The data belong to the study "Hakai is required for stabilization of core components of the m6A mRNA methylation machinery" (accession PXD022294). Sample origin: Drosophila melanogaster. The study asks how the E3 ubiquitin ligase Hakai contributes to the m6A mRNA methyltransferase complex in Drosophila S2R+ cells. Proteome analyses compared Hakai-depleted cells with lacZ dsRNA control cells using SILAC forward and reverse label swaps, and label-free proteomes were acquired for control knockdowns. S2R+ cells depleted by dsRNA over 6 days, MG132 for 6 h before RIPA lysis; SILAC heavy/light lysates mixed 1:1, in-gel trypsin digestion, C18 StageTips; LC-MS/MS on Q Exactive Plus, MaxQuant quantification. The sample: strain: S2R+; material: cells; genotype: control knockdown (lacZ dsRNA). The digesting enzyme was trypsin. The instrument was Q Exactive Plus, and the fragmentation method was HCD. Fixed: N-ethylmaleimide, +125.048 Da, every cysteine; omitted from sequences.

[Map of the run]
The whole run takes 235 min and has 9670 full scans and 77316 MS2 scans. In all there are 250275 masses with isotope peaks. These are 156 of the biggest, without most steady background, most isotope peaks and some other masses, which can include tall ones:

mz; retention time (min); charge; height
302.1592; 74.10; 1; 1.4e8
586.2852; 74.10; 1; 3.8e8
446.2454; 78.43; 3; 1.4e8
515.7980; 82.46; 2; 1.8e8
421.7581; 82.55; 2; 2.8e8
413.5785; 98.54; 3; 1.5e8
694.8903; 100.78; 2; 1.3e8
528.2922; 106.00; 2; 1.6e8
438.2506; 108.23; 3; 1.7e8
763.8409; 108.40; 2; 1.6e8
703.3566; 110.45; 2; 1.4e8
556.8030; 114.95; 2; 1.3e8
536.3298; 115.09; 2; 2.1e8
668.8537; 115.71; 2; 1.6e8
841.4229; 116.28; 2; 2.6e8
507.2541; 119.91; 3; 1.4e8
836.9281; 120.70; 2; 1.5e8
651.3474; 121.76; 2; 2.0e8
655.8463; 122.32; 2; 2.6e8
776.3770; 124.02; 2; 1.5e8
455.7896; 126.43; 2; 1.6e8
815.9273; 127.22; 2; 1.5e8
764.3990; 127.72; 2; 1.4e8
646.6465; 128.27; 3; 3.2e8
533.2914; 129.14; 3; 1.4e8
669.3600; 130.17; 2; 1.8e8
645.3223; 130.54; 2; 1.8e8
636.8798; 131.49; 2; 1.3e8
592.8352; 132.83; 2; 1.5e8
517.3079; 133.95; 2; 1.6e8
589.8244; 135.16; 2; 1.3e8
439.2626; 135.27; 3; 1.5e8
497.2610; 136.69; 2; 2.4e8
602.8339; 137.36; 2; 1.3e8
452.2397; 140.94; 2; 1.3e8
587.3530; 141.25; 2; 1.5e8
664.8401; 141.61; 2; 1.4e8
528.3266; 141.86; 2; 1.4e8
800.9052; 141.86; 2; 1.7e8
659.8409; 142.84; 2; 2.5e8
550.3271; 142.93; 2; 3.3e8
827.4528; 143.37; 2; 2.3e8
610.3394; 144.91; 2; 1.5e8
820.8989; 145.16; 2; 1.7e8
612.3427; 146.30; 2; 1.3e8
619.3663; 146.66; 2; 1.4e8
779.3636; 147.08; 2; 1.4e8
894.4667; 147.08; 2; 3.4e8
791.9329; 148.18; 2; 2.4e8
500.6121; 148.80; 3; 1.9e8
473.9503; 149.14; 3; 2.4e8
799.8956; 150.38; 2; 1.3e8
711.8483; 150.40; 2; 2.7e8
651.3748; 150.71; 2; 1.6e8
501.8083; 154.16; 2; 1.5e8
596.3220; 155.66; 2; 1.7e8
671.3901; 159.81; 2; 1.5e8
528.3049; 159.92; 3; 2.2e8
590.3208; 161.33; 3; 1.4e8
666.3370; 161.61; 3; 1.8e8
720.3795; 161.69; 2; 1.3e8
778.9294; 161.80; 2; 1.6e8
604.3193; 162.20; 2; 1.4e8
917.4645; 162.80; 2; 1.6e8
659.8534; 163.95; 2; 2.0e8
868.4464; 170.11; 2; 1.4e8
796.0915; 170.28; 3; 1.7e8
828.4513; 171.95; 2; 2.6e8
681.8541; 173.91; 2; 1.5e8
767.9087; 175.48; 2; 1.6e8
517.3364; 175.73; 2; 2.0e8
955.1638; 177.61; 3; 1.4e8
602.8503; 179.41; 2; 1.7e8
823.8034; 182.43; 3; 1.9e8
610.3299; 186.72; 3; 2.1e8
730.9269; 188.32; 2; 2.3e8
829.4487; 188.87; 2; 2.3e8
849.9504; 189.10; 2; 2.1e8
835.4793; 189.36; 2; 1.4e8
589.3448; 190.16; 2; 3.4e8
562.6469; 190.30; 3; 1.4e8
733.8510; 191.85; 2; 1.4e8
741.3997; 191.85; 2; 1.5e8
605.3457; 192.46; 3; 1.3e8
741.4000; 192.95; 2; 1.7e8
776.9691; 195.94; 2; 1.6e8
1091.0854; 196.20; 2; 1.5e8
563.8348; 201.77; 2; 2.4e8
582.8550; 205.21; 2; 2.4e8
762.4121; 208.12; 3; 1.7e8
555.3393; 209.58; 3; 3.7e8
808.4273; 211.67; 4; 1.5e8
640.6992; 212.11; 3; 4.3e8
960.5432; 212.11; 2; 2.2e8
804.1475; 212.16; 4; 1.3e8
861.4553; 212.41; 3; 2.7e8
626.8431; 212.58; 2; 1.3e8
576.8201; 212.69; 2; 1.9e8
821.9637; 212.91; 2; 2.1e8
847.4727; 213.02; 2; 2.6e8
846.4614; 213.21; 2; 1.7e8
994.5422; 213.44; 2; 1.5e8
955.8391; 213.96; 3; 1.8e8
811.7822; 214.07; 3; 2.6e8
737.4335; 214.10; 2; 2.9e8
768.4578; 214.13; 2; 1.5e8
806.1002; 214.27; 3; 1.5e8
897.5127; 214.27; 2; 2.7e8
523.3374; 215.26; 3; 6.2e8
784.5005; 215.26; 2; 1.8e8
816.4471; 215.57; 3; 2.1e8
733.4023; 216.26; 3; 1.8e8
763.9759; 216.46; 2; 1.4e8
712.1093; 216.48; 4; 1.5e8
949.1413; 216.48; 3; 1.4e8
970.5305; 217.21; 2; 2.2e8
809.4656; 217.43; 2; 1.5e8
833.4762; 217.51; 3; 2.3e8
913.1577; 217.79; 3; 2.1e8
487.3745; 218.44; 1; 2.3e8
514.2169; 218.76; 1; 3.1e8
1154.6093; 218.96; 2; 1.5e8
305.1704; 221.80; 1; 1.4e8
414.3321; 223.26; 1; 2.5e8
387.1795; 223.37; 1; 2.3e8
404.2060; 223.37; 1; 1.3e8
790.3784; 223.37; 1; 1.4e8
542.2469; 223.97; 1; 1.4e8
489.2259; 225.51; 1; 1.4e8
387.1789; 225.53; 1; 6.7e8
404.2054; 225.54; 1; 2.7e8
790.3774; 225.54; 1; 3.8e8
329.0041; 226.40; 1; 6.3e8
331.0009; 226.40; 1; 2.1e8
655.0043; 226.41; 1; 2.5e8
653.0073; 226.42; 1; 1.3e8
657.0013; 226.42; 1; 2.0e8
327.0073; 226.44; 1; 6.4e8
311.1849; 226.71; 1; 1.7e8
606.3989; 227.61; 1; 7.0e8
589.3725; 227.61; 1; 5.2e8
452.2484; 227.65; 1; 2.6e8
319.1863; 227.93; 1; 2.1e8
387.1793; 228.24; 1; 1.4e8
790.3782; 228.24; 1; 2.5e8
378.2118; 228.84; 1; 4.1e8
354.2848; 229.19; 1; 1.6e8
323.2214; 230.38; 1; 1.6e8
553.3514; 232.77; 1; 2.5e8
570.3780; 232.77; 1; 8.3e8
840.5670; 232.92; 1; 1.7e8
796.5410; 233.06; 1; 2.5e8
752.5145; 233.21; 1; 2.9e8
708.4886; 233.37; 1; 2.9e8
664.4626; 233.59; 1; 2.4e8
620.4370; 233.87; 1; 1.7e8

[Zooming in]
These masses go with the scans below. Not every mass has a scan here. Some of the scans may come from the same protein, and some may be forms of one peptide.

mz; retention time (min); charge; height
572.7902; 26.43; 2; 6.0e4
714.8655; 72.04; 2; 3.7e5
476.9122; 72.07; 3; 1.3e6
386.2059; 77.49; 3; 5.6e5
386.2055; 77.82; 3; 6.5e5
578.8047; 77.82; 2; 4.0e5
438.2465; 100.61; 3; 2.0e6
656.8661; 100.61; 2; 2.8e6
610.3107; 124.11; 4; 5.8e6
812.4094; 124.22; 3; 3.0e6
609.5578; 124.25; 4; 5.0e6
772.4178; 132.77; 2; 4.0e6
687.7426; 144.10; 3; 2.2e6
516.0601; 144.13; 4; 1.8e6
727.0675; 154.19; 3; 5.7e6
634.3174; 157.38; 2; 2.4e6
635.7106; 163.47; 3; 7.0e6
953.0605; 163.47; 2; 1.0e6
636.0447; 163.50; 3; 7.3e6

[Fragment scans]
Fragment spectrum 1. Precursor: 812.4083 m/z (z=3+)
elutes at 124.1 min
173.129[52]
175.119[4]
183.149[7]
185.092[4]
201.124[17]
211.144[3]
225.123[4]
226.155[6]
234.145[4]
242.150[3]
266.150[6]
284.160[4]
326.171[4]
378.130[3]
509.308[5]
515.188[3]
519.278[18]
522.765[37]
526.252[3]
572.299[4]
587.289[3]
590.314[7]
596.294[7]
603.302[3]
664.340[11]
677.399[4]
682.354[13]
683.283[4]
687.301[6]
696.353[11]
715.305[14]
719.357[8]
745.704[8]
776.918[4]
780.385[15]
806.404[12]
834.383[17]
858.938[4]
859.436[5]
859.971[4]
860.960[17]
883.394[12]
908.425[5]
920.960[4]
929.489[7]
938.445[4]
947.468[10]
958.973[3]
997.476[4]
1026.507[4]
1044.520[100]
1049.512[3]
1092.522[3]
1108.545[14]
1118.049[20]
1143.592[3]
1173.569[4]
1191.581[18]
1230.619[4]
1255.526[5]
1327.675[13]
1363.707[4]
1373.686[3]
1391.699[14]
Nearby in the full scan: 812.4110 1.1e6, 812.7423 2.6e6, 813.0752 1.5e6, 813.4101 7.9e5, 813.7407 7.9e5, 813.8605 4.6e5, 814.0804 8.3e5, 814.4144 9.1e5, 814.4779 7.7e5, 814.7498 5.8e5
Sequence: SIFDDHPAPKPSVPLDEAPSTSK (prob. 99%)
Interpreted peaks: 173.13 = a2+, 183.15 = int. PL-CO, 185.09 = int. PS, 201.12 = b2+, 211.14 = int. PL, 226.16 = int. PK, 234.15 = y2+, 266.15 = int. PAP, 284.16 = int. PSV, 326.17 = int. PLD, 378.13 = int. FDD, 509.31 = int. PKPSV, 515.19 = int. FDDH, 519.28 = y5+, 522.77 = y10++, 526.25 = int. PLDEA, 572.30 = y11++, 590.31 = y6+, 603.30 = b11++, 664.34 = y13++, 696.35 = b13++, 715.31 = b6+, 719.36 = y7+, 745.70 = y21+++, 776.92 = y15++, 806.40 = precursor-H2O+++, 834.38 = y8+, 858.94 = b16++, 859.44 = b16++ M+1, 860.96 = y17++, 883.39 = b8+, 929.49 = y18++, 947.47 = y9+, 958.97 = b18++, 1026.51 = y10-H2O+, 1044.52 = y10+, 1108.55 = b10+, 1118.05 = y21++, 1143.59 = y11+, 1230.62 = y12+, 1327.68 = y13+, 1363.71 = a13+, 1373.69 = b13-H2O+, 1391.70 = b13+

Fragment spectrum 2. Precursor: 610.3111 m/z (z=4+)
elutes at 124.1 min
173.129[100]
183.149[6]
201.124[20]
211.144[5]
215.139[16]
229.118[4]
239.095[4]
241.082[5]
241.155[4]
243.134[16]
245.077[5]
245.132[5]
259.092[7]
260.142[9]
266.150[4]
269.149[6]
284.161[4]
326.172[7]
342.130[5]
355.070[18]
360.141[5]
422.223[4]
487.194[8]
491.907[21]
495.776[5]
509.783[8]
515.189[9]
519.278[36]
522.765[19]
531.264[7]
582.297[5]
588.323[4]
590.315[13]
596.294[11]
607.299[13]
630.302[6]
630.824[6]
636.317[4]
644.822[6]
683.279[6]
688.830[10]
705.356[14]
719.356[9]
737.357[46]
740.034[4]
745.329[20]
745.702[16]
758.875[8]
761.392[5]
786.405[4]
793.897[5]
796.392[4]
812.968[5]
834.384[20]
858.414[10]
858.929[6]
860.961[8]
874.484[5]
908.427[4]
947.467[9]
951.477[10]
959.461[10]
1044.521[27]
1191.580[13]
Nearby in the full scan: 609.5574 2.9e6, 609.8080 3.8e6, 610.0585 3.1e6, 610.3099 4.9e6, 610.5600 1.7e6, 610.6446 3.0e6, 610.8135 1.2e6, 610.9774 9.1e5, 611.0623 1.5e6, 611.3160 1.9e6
Sequence: SIFDDHPAPKPSVPLDEAPSTSK isolated at M+3 (prob. 90%)
Interpreted peaks: 173.13 = a2+, 183.15 = int. PL-CO, 201.12 = b2+, 211.14 = int. PL, 229.12 = int. LD, 245.08 = int. DE, 260.14 = y5++, 266.15 = int. PAP, 284.16 = int. PSV, 326.17 = int. PLD, 422.22 = y4+, 515.19 = int. FDDH, 519.28 = y5+, 522.77 = y10++, 590.32 = y6+, 607.30 = y12-NH3++, 719.36 = y7+, 745.70 = y21+++, 834.38 = y8+, 858.93 = b16++, 860.96 = y17++, 947.47 = y9+, 1044.52 = y10+

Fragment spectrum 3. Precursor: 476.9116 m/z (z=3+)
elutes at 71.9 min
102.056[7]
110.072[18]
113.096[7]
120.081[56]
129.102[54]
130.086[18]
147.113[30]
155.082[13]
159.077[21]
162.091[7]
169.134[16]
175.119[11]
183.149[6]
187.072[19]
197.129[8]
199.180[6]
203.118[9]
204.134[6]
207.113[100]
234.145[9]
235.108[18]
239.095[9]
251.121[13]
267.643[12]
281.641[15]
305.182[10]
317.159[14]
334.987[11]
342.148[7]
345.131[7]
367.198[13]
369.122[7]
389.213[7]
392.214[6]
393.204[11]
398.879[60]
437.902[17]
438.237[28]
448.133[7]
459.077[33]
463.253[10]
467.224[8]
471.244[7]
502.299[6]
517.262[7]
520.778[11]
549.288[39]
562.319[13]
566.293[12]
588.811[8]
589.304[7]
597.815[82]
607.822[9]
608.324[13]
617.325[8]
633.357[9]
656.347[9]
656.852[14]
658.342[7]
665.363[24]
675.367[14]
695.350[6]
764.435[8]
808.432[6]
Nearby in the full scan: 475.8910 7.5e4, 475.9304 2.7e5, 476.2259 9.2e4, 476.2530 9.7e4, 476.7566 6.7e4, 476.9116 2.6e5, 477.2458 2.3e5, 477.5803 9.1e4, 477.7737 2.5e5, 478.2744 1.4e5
Sequence: SFPGVGNHAVASASK (prob. 99%)
Interpreted peaks: 110.07 = imm H, 120.08 = imm F, 129.10 = y1-H2O+, 130.09 = y1-NH3+, 147.11 = y1+, 155.08 = int. PG, 159.08 = int. AS, 207.11 = a2+, 234.15 = y2+, 235.11 = b2+, 305.18 = y3+, 392.21 = y4+, 398.88 = y13+++, 463.25 = y5+, 471.24 = y10++, 520.78 = y11++, 549.29 = y12++, 562.32 = y6+, 588.81 = y13-H2O++, 589.30 = y13-NH3++, 597.82 = y13++, 633.36 = y7+

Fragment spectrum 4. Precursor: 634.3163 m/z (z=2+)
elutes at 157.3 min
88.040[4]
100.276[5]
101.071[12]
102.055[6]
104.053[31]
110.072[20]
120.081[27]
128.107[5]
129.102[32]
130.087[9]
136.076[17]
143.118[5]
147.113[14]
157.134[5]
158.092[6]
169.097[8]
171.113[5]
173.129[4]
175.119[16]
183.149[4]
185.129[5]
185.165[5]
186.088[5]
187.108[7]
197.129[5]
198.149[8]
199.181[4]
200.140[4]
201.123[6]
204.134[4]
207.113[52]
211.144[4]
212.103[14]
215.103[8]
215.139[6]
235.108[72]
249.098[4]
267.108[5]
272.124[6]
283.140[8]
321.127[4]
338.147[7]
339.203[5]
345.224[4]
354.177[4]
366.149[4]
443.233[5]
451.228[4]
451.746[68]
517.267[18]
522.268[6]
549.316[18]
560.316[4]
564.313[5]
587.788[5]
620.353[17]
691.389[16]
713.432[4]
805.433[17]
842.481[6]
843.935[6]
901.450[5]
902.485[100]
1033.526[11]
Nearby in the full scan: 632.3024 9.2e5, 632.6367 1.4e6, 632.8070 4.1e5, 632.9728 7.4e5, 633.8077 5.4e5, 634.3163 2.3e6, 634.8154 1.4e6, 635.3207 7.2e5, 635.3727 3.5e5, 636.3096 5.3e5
Sequence: SFMPNAAGFGLR (prob. 99%)
Interpreted peaks: 104.05 = imm M, 120.08 = imm F, 143.12 = int. GL-CO, 158.09 = y1-NH3+, 171.11 = int. GL, 175.12 = y1+, 186.09 = int. NA, 207.11 = a2+, 212.10 = int. PN, 235.11 = b2+, 283.14 = int. PNA, 345.22 = y3+, 354.18 = int. PNAA, 366.15 = b3+, 443.23 = y9-NH3++, 451.75 = y9++, 517.27 = y10++, 549.32 = y5+, 620.35 = y6+, 691.39 = y7+, 805.43 = y8+, 902.49 = y9+, 1033.53 = y10+

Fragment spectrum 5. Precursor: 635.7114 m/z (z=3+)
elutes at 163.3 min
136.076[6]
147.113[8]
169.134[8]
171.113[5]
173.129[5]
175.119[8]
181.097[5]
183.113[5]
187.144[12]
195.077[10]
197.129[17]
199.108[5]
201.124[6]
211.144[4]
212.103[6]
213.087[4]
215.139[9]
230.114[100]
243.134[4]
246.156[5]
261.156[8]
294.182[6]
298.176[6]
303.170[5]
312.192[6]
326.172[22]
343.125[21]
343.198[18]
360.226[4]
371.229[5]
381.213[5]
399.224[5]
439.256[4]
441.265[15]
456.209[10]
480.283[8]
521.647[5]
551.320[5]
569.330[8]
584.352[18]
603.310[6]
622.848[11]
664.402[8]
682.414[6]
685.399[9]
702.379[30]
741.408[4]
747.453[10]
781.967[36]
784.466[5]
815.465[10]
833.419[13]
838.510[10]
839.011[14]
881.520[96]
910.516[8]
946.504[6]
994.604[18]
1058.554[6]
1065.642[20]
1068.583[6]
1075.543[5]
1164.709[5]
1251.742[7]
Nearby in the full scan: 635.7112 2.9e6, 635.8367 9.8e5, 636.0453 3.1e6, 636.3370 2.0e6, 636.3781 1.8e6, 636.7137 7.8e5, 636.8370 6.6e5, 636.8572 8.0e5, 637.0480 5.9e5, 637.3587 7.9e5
Sequence: TQLPTLSVALPVTPSKPR (prob. 99%)
Interpreted peaks: 169.13 = int. PV-CO, 171.11 = int. VA, 173.13 = int. LS-CO, 175.12 = y1+, 181.10 = int. PT-H2O, 183.11 = int. LS-H2O, 187.14 = int. TL-CO, 197.13 = int. PV, 199.11 = int. PT, 201.12 = int. LS, 211.14 = int. LP, 212.10 = b2-H2O+, 213.09 = b2-NH3+, 215.14 = int. TL, 230.11 = b2+, 294.18 = int. LPT-H2O, 298.18 = int. PVT, 312.19 = int. LPT, 326.17 = b3-NH3+, 343.20 = b3+, 371.23 = int. LSVA, 399.22 = int. PTLS, 441.27 = y8++, 521.65 = y15+++, 569.33 = int. PTLSVA, 584.35 = y5+, 685.40 = y6+, 741.41 = b7+, 781.97 = y15++, 784.47 = y7+, 838.51 = y16++, 839.01 = y16++ M+1, 881.52 = y8+, 994.60 = y9+, 1065.64 = y10+, 1164.71 = y11+, 1251.74 = y12+

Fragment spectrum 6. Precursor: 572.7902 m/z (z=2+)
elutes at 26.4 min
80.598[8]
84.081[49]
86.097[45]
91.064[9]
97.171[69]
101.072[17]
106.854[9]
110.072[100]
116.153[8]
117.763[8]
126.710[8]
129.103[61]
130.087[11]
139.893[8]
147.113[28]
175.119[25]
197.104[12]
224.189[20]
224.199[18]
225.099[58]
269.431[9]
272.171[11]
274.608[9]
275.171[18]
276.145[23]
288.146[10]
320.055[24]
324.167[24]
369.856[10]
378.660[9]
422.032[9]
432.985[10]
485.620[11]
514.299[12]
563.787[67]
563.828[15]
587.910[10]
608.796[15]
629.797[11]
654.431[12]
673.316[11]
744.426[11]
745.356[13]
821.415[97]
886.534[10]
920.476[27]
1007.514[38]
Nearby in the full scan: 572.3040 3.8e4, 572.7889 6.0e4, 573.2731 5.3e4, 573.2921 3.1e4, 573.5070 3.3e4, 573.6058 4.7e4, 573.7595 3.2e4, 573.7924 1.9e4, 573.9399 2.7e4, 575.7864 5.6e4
Sequence: HSVPYQTNAK (prob. 70%)
Interpreted peaks: 84.08 = imm K-NH3, 101.07 = imm Q, 110.07 = imm H, 129.10 = y1-H2O+, 130.09 = y1-NH3+, 147.11 = y1+, 197.10 = a2+, 225.10 = b2+, 324.17 = b3+, 563.79 = precursor-H2O++, 821.42 = y7+, 920.48 = y8+, 1007.51 = y9+

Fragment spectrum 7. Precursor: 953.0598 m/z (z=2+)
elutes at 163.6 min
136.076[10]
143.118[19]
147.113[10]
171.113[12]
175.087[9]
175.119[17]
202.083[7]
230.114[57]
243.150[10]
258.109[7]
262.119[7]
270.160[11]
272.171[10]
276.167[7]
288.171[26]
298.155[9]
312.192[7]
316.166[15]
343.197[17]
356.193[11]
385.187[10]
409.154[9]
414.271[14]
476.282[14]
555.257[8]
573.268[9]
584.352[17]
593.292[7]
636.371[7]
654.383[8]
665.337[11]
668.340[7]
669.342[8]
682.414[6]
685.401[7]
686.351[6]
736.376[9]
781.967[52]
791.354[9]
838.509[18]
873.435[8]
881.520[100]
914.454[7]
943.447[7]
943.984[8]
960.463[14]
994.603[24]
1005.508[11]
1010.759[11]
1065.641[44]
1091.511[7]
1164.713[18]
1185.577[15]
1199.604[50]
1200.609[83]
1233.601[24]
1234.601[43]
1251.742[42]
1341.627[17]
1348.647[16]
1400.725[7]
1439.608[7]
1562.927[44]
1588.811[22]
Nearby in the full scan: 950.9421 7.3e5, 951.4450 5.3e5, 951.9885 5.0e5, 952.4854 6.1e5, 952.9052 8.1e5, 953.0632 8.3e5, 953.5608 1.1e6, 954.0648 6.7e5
Same neutral mass as scan 5, in a different charge state and at about the same time. Recurring here: scan 5's y6+, y8+, y9+, y10+, y11+, y12+, y15++ and y16++.
Sequence: TQLPTLSVALPVTPSKPR (prob. 99%)
Interpreted peaks: 143.12 = int. VA-CO, 171.11 = int. VA, 175.12 = y1+, 230.11 = b2+, 272.17 = y2+, 312.19 = int. LPT, 343.20 = b3+, 584.35 = y5+, 636.37 = b6-H2O+, 654.38 = b6+, 685.40 = y6+, 781.97 = y15++, 838.51 = y16++, 881.52 = y8+, 994.60 = y9+, 1065.64 = y10+, 1164.71 = y11+, 1251.74 = y12+, 1562.93 = y15+

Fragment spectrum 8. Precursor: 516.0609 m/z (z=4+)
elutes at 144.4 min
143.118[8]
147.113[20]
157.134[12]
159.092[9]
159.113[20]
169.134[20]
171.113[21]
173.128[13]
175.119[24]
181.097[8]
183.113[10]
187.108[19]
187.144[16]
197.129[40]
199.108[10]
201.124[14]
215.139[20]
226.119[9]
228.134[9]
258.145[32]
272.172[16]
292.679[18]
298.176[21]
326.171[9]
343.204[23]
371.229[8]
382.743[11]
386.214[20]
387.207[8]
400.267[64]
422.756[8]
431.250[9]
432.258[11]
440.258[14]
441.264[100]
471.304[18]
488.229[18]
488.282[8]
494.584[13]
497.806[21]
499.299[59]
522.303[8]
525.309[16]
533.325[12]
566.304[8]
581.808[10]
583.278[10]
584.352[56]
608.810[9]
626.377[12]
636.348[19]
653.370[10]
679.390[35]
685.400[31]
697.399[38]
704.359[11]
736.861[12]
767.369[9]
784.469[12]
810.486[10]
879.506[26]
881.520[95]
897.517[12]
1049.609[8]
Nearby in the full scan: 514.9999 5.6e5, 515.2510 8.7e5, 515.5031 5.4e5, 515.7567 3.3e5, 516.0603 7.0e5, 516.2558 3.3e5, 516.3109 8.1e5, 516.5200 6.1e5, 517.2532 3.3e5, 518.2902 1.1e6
Compared with scan 5, this peptide measures about 156.10 Da heavier. Recurring here: that scan's y1+, y5+, y6+, y7+, y8+ and y8++. Shifted by that mass: that scan's b2+ to 386.21 (b3+ here), b3+ to 499.30 (b4+ here), b7+ to 897.52 (b8+ here).
Sequence: RTQLPTLSVALPVTPSKPR (prob. 99%)
Interpreted peaks: 143.12 = int. VA-CO, 159.11 = int. SV-CO, 169.13 = int. PV-CO, 171.11 = int. VA, 173.13 = int. LS-CO, 175.12 = y1+, 181.10 = int. PT-H2O, 183.11 = int. LS-H2O, 187.11 = int. SV, 187.14 = int. TL-CO, 197.13 = int. PV, 199.11 = int. PT, 201.12 = int. LS, 215.14 = int. TL, 258.15 = int. SVA, 272.17 = y2+, 292.68 = y5++, 298.18 = int. PVT, 343.20 = y6++, 371.23 = int. LSVA, 386.21 = b3+, 400.27 = y3+, 432.26 = y8-H2O++, 440.26 = b8-H2O++, 441.26 = y8++, 471.30 = a4+, 497.81 = y9++, 499.30 = b4+, 525.31 = b10-H2O++, 533.33 = y10++, 584.35 = y5+, 626.38 = y12++, 679.39 = b6-H2O+, 685.40 = y6+, 697.40 = b6+, 784.47 = y7+, 810.49 = b7+, 879.51 = b8-H2O+, 881.52 = y8+, 897.52 = b8+, 1049.61 = b10-H2O+

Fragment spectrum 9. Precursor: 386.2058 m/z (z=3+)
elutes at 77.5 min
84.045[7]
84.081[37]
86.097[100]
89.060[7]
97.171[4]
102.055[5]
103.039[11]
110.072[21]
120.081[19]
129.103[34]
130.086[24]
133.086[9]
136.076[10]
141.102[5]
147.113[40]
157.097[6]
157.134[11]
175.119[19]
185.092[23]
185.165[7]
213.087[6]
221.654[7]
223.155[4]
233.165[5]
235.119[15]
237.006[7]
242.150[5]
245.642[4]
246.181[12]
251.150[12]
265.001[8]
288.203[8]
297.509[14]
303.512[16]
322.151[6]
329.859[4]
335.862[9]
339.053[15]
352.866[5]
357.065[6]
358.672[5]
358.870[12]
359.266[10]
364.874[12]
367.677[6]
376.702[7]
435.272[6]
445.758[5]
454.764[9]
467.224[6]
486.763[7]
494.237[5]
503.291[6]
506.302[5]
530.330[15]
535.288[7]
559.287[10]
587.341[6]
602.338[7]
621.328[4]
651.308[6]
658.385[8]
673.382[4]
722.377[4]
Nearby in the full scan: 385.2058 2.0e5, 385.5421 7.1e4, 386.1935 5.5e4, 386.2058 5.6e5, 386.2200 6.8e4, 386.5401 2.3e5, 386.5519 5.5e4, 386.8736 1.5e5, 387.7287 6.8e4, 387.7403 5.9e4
Sequence: SPHLTDM(ox)LVK (prob. 99%)
Interpreted peaks: 84.08 = imm K-NH3, 86.10 = imm L/I, 110.07 = imm H, 129.10 = y1-H2O+, 130.09 = y1-NH3+, 147.11 = y1+, 157.10 = a2+, 185.09 = b2+, 246.18 = y2+, 322.15 = b3+, 359.27 = y3+, 364.87 = precursor-CH4SO+++, 454.76 = y8-CH4SO++, 467.22 = int. HLTD, 486.76 = y8++, 503.29 = y9-CH4SO++, 506.30 = y4+, 535.29 = y9++, 621.33 = y5+, 651.31 = b6+, 722.38 = y6+

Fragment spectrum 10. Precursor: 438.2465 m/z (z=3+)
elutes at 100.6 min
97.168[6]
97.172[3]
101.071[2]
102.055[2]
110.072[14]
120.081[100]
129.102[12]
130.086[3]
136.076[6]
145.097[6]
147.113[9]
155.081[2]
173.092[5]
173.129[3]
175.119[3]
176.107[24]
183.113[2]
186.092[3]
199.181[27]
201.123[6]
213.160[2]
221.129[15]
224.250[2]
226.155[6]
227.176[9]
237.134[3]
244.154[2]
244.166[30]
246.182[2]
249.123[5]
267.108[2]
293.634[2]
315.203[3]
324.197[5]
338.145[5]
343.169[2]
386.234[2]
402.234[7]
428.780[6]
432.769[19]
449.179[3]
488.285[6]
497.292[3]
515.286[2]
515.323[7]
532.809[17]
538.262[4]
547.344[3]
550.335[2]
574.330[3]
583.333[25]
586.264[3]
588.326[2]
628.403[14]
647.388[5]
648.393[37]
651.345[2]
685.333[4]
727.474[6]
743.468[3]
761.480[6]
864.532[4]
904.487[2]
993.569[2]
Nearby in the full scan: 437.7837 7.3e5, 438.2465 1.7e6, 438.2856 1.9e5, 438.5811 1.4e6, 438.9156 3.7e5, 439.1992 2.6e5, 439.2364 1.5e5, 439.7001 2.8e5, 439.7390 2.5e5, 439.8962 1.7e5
Sequence: FTAEHVIISAPK (prob. 99%)
Interpreted peaks: 102.06 = imm E, 110.07 = imm H, 120.08 = imm F, 129.10 = y1-H2O+, 130.09 = y1-NH3+, 145.10 = int. TA-CO, 147.11 = y1+, 155.08 = int. TA-H2O, 173.09 = int. TA, 173.13 = int. IS-CO, 183.11 = int. IS-H2O, 199.18 = int. II-CO, 201.12 = int. IS, 213.16 = int. VI, 221.13 = a2+, 226.16 = y2-H2O+, 227.18 = int. II, 237.13 = int. HV, 244.17 = y2+, 249.12 = b2+, 267.11 = int. EH, 293.63 = b5++, 315.20 = y3+, 338.15 = int. AEH, 343.17 = b6++, 402.23 = y4+, 432.77 = y8++, 488.29 = y9-H2O++, 497.29 = y9++, 515.32 = y5+, 532.81 = y10++, 574.33 = y11-H2O++, 583.33 = y11++, 586.26 = b5+, 628.40 = y6+, 685.33 = b6+, 727.47 = y7+, 864.53 = y8+, 993.57 = y9+

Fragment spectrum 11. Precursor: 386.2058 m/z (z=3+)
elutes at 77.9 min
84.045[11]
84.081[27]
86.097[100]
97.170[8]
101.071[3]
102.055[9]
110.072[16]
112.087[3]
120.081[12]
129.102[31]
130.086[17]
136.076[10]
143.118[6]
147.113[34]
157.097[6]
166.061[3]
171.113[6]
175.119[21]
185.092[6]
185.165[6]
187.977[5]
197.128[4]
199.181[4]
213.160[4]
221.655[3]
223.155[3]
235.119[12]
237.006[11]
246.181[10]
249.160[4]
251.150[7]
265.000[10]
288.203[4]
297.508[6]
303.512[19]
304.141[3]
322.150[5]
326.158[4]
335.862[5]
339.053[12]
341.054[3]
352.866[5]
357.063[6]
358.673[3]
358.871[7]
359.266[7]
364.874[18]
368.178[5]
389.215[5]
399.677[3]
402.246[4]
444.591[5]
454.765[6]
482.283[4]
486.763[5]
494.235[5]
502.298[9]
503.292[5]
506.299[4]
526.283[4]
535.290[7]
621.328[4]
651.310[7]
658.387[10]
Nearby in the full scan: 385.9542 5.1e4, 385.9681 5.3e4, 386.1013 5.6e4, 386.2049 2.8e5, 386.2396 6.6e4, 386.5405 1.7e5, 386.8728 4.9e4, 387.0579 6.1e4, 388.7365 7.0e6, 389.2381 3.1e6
Same precursor as scan 9 and at about the same time. The peaks in common include that scan's b6+, y1+, y2+, y3+, y4+, y5+, y8++ and y9++.
Sequence: SPHLTDM(ox)LVK (prob. 99%)
Interpreted peaks: 84.08 = imm K-NH3, 86.10 = imm L/I, 110.07 = imm H, 129.10 = y1-H2O+, 130.09 = y1-NH3+, 147.11 = y1+, 157.10 = a2+, 185.09 = b2+, 246.18 = y2+, 304.14 = b3-H2O+, 322.15 = b3+, 326.16 = b6++, 359.27 = y3+, 364.87 = precursor-CH4SO+++, 399.68 = b7++, 454.77 = y8-CH4SO++, 486.76 = y8++, 503.29 = y9-CH4SO++, 506.30 = y4+, 526.28 = y9-H2O++, 535.29 = y9++, 621.33 = y5+, 651.31 = b6+

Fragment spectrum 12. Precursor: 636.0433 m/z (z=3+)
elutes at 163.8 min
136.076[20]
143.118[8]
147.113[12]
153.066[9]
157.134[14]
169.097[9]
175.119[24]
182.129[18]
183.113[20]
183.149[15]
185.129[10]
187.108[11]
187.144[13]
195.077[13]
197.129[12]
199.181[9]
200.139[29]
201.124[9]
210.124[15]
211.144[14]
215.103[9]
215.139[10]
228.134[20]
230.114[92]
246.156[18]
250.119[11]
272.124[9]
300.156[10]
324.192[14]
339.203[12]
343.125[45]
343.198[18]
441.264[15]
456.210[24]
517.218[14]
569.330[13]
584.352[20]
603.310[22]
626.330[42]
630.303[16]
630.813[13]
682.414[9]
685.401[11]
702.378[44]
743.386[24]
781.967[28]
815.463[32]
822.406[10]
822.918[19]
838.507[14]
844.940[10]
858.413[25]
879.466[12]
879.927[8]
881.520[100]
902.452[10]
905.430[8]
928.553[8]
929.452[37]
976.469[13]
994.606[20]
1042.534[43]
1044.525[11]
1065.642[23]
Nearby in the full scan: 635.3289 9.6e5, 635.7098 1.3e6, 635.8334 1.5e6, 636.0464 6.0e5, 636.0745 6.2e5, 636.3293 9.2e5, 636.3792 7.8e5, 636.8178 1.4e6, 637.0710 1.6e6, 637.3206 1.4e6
Sequence: TQLPTLSVALPVTPSKPR isolated at M+1 (prob. 90%)
Interpreted peaks: 175.12 = y1+, 230.11 = b2+, 339.20 = int. QLP, 343.20 = b3+, 441.26 = y8++, 569.33 = int. PTLSVA, 584.35 = y5+, 685.40 = y6+, 781.97 = y15++, 838.51 = y16++, 881.52 = y8+, 994.61 = y9+, 1065.64 = y10+

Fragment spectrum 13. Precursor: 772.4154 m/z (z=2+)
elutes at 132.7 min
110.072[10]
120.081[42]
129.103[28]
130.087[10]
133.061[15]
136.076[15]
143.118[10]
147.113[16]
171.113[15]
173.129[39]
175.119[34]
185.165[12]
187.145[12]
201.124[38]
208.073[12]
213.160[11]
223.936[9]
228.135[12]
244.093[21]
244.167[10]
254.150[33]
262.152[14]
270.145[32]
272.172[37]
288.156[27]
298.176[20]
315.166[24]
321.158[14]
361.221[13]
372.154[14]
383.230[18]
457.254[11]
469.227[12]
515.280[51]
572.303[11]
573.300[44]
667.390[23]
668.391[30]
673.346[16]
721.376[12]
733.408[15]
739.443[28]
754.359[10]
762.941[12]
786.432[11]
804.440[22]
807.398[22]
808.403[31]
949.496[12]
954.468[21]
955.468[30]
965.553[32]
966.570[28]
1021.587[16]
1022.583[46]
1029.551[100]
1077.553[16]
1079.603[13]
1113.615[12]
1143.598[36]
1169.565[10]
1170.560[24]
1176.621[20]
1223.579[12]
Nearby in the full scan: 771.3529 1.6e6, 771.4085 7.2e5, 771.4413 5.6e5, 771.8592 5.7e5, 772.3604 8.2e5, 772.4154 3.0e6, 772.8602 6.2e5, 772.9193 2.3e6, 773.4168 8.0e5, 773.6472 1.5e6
Sequence: SISINPQAAQM(ox)IVR (prob. 99%)
Interpreted peaks: 173.13 = a2+, 175.12 = y1+, 201.12 = b2+, 270.15 = b3-H2O+, 288.16 = b3+, 315.17 = int. SIN, 383.23 = b4-H2O+, 515.28 = b5+, 572.30 = y10++, 733.41 = y6+, 804.44 = y7+, 965.55 = y9-CH4SO+, 1029.55 = y9+, 1079.60 = y10-CH4SO+, 1143.60 = y10+
Probably co-isolated: DQQSQFSFPDVSR, charge 2, m/z 770.86; its peaks: 244.09 = b2+, 262.15 = y2+, 361.22 = y3+, 372.15 = b3+, 573.30 = y5+, 807.40 = y7+, 954.47 = y8+, 1169.57 = y10+

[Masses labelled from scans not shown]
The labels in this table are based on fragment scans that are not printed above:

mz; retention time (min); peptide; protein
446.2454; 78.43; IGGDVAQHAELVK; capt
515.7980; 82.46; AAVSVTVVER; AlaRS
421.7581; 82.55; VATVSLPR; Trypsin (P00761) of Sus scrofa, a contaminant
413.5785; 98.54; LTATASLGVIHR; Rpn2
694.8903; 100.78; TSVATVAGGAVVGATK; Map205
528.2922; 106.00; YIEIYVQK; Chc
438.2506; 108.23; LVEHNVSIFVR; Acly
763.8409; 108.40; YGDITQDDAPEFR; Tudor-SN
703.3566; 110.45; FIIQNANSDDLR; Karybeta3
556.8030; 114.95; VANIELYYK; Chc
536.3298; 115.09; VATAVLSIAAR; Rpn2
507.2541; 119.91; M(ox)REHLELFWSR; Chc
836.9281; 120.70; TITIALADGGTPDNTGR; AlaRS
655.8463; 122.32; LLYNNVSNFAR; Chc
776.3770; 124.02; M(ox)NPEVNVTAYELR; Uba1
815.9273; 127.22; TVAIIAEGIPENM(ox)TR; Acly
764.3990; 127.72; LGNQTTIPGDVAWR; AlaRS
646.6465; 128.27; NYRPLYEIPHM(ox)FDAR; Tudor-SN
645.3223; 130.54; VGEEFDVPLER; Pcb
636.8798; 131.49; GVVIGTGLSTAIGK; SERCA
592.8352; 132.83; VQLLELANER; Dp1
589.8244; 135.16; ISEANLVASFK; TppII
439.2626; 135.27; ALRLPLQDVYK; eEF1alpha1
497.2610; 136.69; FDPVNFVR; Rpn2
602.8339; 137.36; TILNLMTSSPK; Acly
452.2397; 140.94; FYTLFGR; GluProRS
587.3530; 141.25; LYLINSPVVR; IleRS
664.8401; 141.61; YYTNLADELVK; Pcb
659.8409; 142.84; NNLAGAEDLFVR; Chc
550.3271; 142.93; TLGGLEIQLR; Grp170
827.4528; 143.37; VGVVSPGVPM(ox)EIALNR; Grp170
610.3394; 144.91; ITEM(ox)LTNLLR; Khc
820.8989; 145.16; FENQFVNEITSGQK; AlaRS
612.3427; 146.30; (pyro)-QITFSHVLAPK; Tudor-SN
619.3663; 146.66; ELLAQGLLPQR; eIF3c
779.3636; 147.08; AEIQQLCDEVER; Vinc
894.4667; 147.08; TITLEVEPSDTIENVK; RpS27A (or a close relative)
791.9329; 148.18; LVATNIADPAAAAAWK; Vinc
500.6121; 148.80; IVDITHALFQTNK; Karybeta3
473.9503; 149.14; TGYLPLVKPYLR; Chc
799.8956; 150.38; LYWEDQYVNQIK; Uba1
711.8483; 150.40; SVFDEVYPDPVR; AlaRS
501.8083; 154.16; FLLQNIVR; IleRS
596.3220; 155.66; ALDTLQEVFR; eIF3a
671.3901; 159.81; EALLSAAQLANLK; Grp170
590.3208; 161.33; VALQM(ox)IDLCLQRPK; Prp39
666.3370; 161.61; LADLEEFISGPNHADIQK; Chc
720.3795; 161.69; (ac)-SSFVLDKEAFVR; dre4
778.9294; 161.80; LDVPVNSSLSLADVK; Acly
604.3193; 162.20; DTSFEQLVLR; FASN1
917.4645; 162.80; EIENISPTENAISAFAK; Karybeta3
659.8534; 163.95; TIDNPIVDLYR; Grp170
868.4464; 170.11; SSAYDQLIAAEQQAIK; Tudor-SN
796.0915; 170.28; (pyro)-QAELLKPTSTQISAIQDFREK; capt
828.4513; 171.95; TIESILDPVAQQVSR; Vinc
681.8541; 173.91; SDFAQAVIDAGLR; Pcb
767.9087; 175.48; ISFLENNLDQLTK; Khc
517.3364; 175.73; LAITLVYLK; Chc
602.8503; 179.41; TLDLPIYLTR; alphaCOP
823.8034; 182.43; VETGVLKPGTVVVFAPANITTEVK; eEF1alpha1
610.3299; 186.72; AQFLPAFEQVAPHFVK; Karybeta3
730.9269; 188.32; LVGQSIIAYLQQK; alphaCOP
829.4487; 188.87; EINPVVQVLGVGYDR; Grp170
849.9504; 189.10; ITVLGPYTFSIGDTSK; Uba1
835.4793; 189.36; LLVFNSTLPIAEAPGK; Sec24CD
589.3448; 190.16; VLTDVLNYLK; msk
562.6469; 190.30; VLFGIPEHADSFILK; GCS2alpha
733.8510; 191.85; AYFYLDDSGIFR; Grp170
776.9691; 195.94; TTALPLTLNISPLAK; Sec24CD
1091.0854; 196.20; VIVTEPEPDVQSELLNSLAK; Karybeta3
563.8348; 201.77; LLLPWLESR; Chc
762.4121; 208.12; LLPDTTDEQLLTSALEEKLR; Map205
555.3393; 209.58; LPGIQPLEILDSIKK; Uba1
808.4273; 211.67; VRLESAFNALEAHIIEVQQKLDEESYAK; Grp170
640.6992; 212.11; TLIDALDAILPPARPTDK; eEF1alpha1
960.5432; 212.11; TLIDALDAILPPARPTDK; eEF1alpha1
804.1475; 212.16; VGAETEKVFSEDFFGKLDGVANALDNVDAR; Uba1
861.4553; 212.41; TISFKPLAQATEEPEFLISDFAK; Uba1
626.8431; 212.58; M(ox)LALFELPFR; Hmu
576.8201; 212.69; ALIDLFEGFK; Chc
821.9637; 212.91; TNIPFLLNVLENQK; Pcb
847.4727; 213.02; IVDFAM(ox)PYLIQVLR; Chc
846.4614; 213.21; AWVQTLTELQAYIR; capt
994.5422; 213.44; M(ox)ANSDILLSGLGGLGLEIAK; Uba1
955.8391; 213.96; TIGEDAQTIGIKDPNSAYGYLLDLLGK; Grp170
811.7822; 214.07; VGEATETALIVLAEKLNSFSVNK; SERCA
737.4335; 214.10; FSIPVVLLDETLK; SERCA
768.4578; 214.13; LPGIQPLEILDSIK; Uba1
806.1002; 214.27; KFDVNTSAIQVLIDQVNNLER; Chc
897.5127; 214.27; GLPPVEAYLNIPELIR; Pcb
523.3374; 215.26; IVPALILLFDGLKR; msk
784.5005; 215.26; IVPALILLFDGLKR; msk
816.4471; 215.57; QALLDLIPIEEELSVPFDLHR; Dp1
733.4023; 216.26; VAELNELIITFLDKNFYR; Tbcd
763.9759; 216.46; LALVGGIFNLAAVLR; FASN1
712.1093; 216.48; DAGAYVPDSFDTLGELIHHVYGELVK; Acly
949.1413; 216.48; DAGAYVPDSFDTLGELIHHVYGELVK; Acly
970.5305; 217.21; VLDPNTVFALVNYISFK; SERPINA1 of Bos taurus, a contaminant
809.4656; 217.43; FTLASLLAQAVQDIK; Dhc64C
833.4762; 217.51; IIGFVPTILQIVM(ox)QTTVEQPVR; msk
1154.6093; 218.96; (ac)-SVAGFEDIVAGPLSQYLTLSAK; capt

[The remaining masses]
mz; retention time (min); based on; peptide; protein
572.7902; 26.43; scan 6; HSVPYQTNAK (uncertain); HUWE1, if the peptide is right
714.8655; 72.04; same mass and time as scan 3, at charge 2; SFPGVGNHAVASASK; HUWE1
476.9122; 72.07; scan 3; SFPGVGNHAVASASK; HUWE1
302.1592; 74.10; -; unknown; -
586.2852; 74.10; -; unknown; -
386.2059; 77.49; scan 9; SPHLTDM(ox)LVK; HUWE1
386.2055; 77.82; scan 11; SPHLTDM(ox)LVK; HUWE1
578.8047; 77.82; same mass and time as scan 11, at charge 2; SPHLTDM(ox)LVK; HUWE1
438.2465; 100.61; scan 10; FTAEHVIISAPK; HUWE1
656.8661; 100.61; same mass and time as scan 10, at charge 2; FTAEHVIISAPK; HUWE1
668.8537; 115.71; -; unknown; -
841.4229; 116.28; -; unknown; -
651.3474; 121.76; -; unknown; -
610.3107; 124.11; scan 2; SIFDDHPAPKPSVPLDEAPSTSK isolated at M+3; HUWE1
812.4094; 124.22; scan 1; SIFDDHPAPKPSVPLDEAPSTSK; HUWE1
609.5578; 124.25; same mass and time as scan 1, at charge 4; SIFDDHPAPKPSVPLDEAPSTSK; HUWE1
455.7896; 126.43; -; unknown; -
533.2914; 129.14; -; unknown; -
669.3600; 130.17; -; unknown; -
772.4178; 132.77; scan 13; SISINPQAAQM(ox)IVR; HUWE1
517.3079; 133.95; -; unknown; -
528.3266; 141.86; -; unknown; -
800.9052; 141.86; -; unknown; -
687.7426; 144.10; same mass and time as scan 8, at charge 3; RTQLPTLSVALPVTPSKPR; HUWE1
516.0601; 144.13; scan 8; RTQLPTLSVALPVTPSKPR; HUWE1
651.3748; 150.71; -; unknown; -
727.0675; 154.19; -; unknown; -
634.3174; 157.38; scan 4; SFMPNAAGFGLR; HUWE1
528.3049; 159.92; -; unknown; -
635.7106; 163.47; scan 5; TQLPTLSVALPVTPSKPR; HUWE1
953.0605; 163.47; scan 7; TQLPTLSVALPVTPSKPR; HUWE1
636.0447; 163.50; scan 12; TQLPTLSVALPVTPSKPR isolated at M+1; HUWE1
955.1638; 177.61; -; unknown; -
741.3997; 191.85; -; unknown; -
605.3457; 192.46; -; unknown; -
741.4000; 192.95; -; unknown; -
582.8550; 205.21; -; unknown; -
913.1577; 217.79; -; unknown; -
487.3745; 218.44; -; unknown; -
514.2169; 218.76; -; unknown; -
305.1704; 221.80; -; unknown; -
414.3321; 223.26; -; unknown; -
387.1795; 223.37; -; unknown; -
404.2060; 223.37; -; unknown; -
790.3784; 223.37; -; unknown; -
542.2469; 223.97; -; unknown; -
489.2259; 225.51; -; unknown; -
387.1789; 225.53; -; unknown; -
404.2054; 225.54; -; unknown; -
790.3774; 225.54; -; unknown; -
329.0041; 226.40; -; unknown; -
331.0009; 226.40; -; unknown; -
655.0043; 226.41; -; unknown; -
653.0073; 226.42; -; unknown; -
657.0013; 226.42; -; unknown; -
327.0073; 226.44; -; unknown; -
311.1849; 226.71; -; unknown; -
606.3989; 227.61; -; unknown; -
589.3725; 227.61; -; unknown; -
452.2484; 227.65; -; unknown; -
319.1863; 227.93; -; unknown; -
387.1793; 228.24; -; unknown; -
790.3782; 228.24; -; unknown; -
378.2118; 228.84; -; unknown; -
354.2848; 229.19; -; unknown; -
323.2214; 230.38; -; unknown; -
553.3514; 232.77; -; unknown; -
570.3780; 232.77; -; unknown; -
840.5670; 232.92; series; probably a PEG-type polymer or detergent, one of a series 44.026 Da apart in neutral mass; -
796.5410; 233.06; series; probably a PEG-type polymer or detergent, one of a series 44.026 Da apart in neutral mass; -
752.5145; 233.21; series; probably a PEG-type polymer or detergent, one of a series 44.026 Da apart in neutral mass; -
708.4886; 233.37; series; probably a PEG-type polymer or detergent, one of a series 44.026 Da apart in neutral mass; -
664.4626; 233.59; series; probably a PEG-type polymer or detergent, one of a series 44.026 Da apart in neutral mass; -
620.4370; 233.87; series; probably a PEG-type polymer or detergent, one of a series 44.026 Da apart in neutral mass; -

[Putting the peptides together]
- Scans 1, 2, 3, 4, 5, 7, 8, 9, 10, 11, 12 and 13: 8 peptides of HECT-type E3 ubiquitin transferase (HUWE1, X2JF73). These scans cover residues 3983-3996, 4082-4104, 4197-4206, 4295-4313, 4441-4452, 4567-4581 and 4643-4654 of its 5151 residues. Scan 6 may belong here too.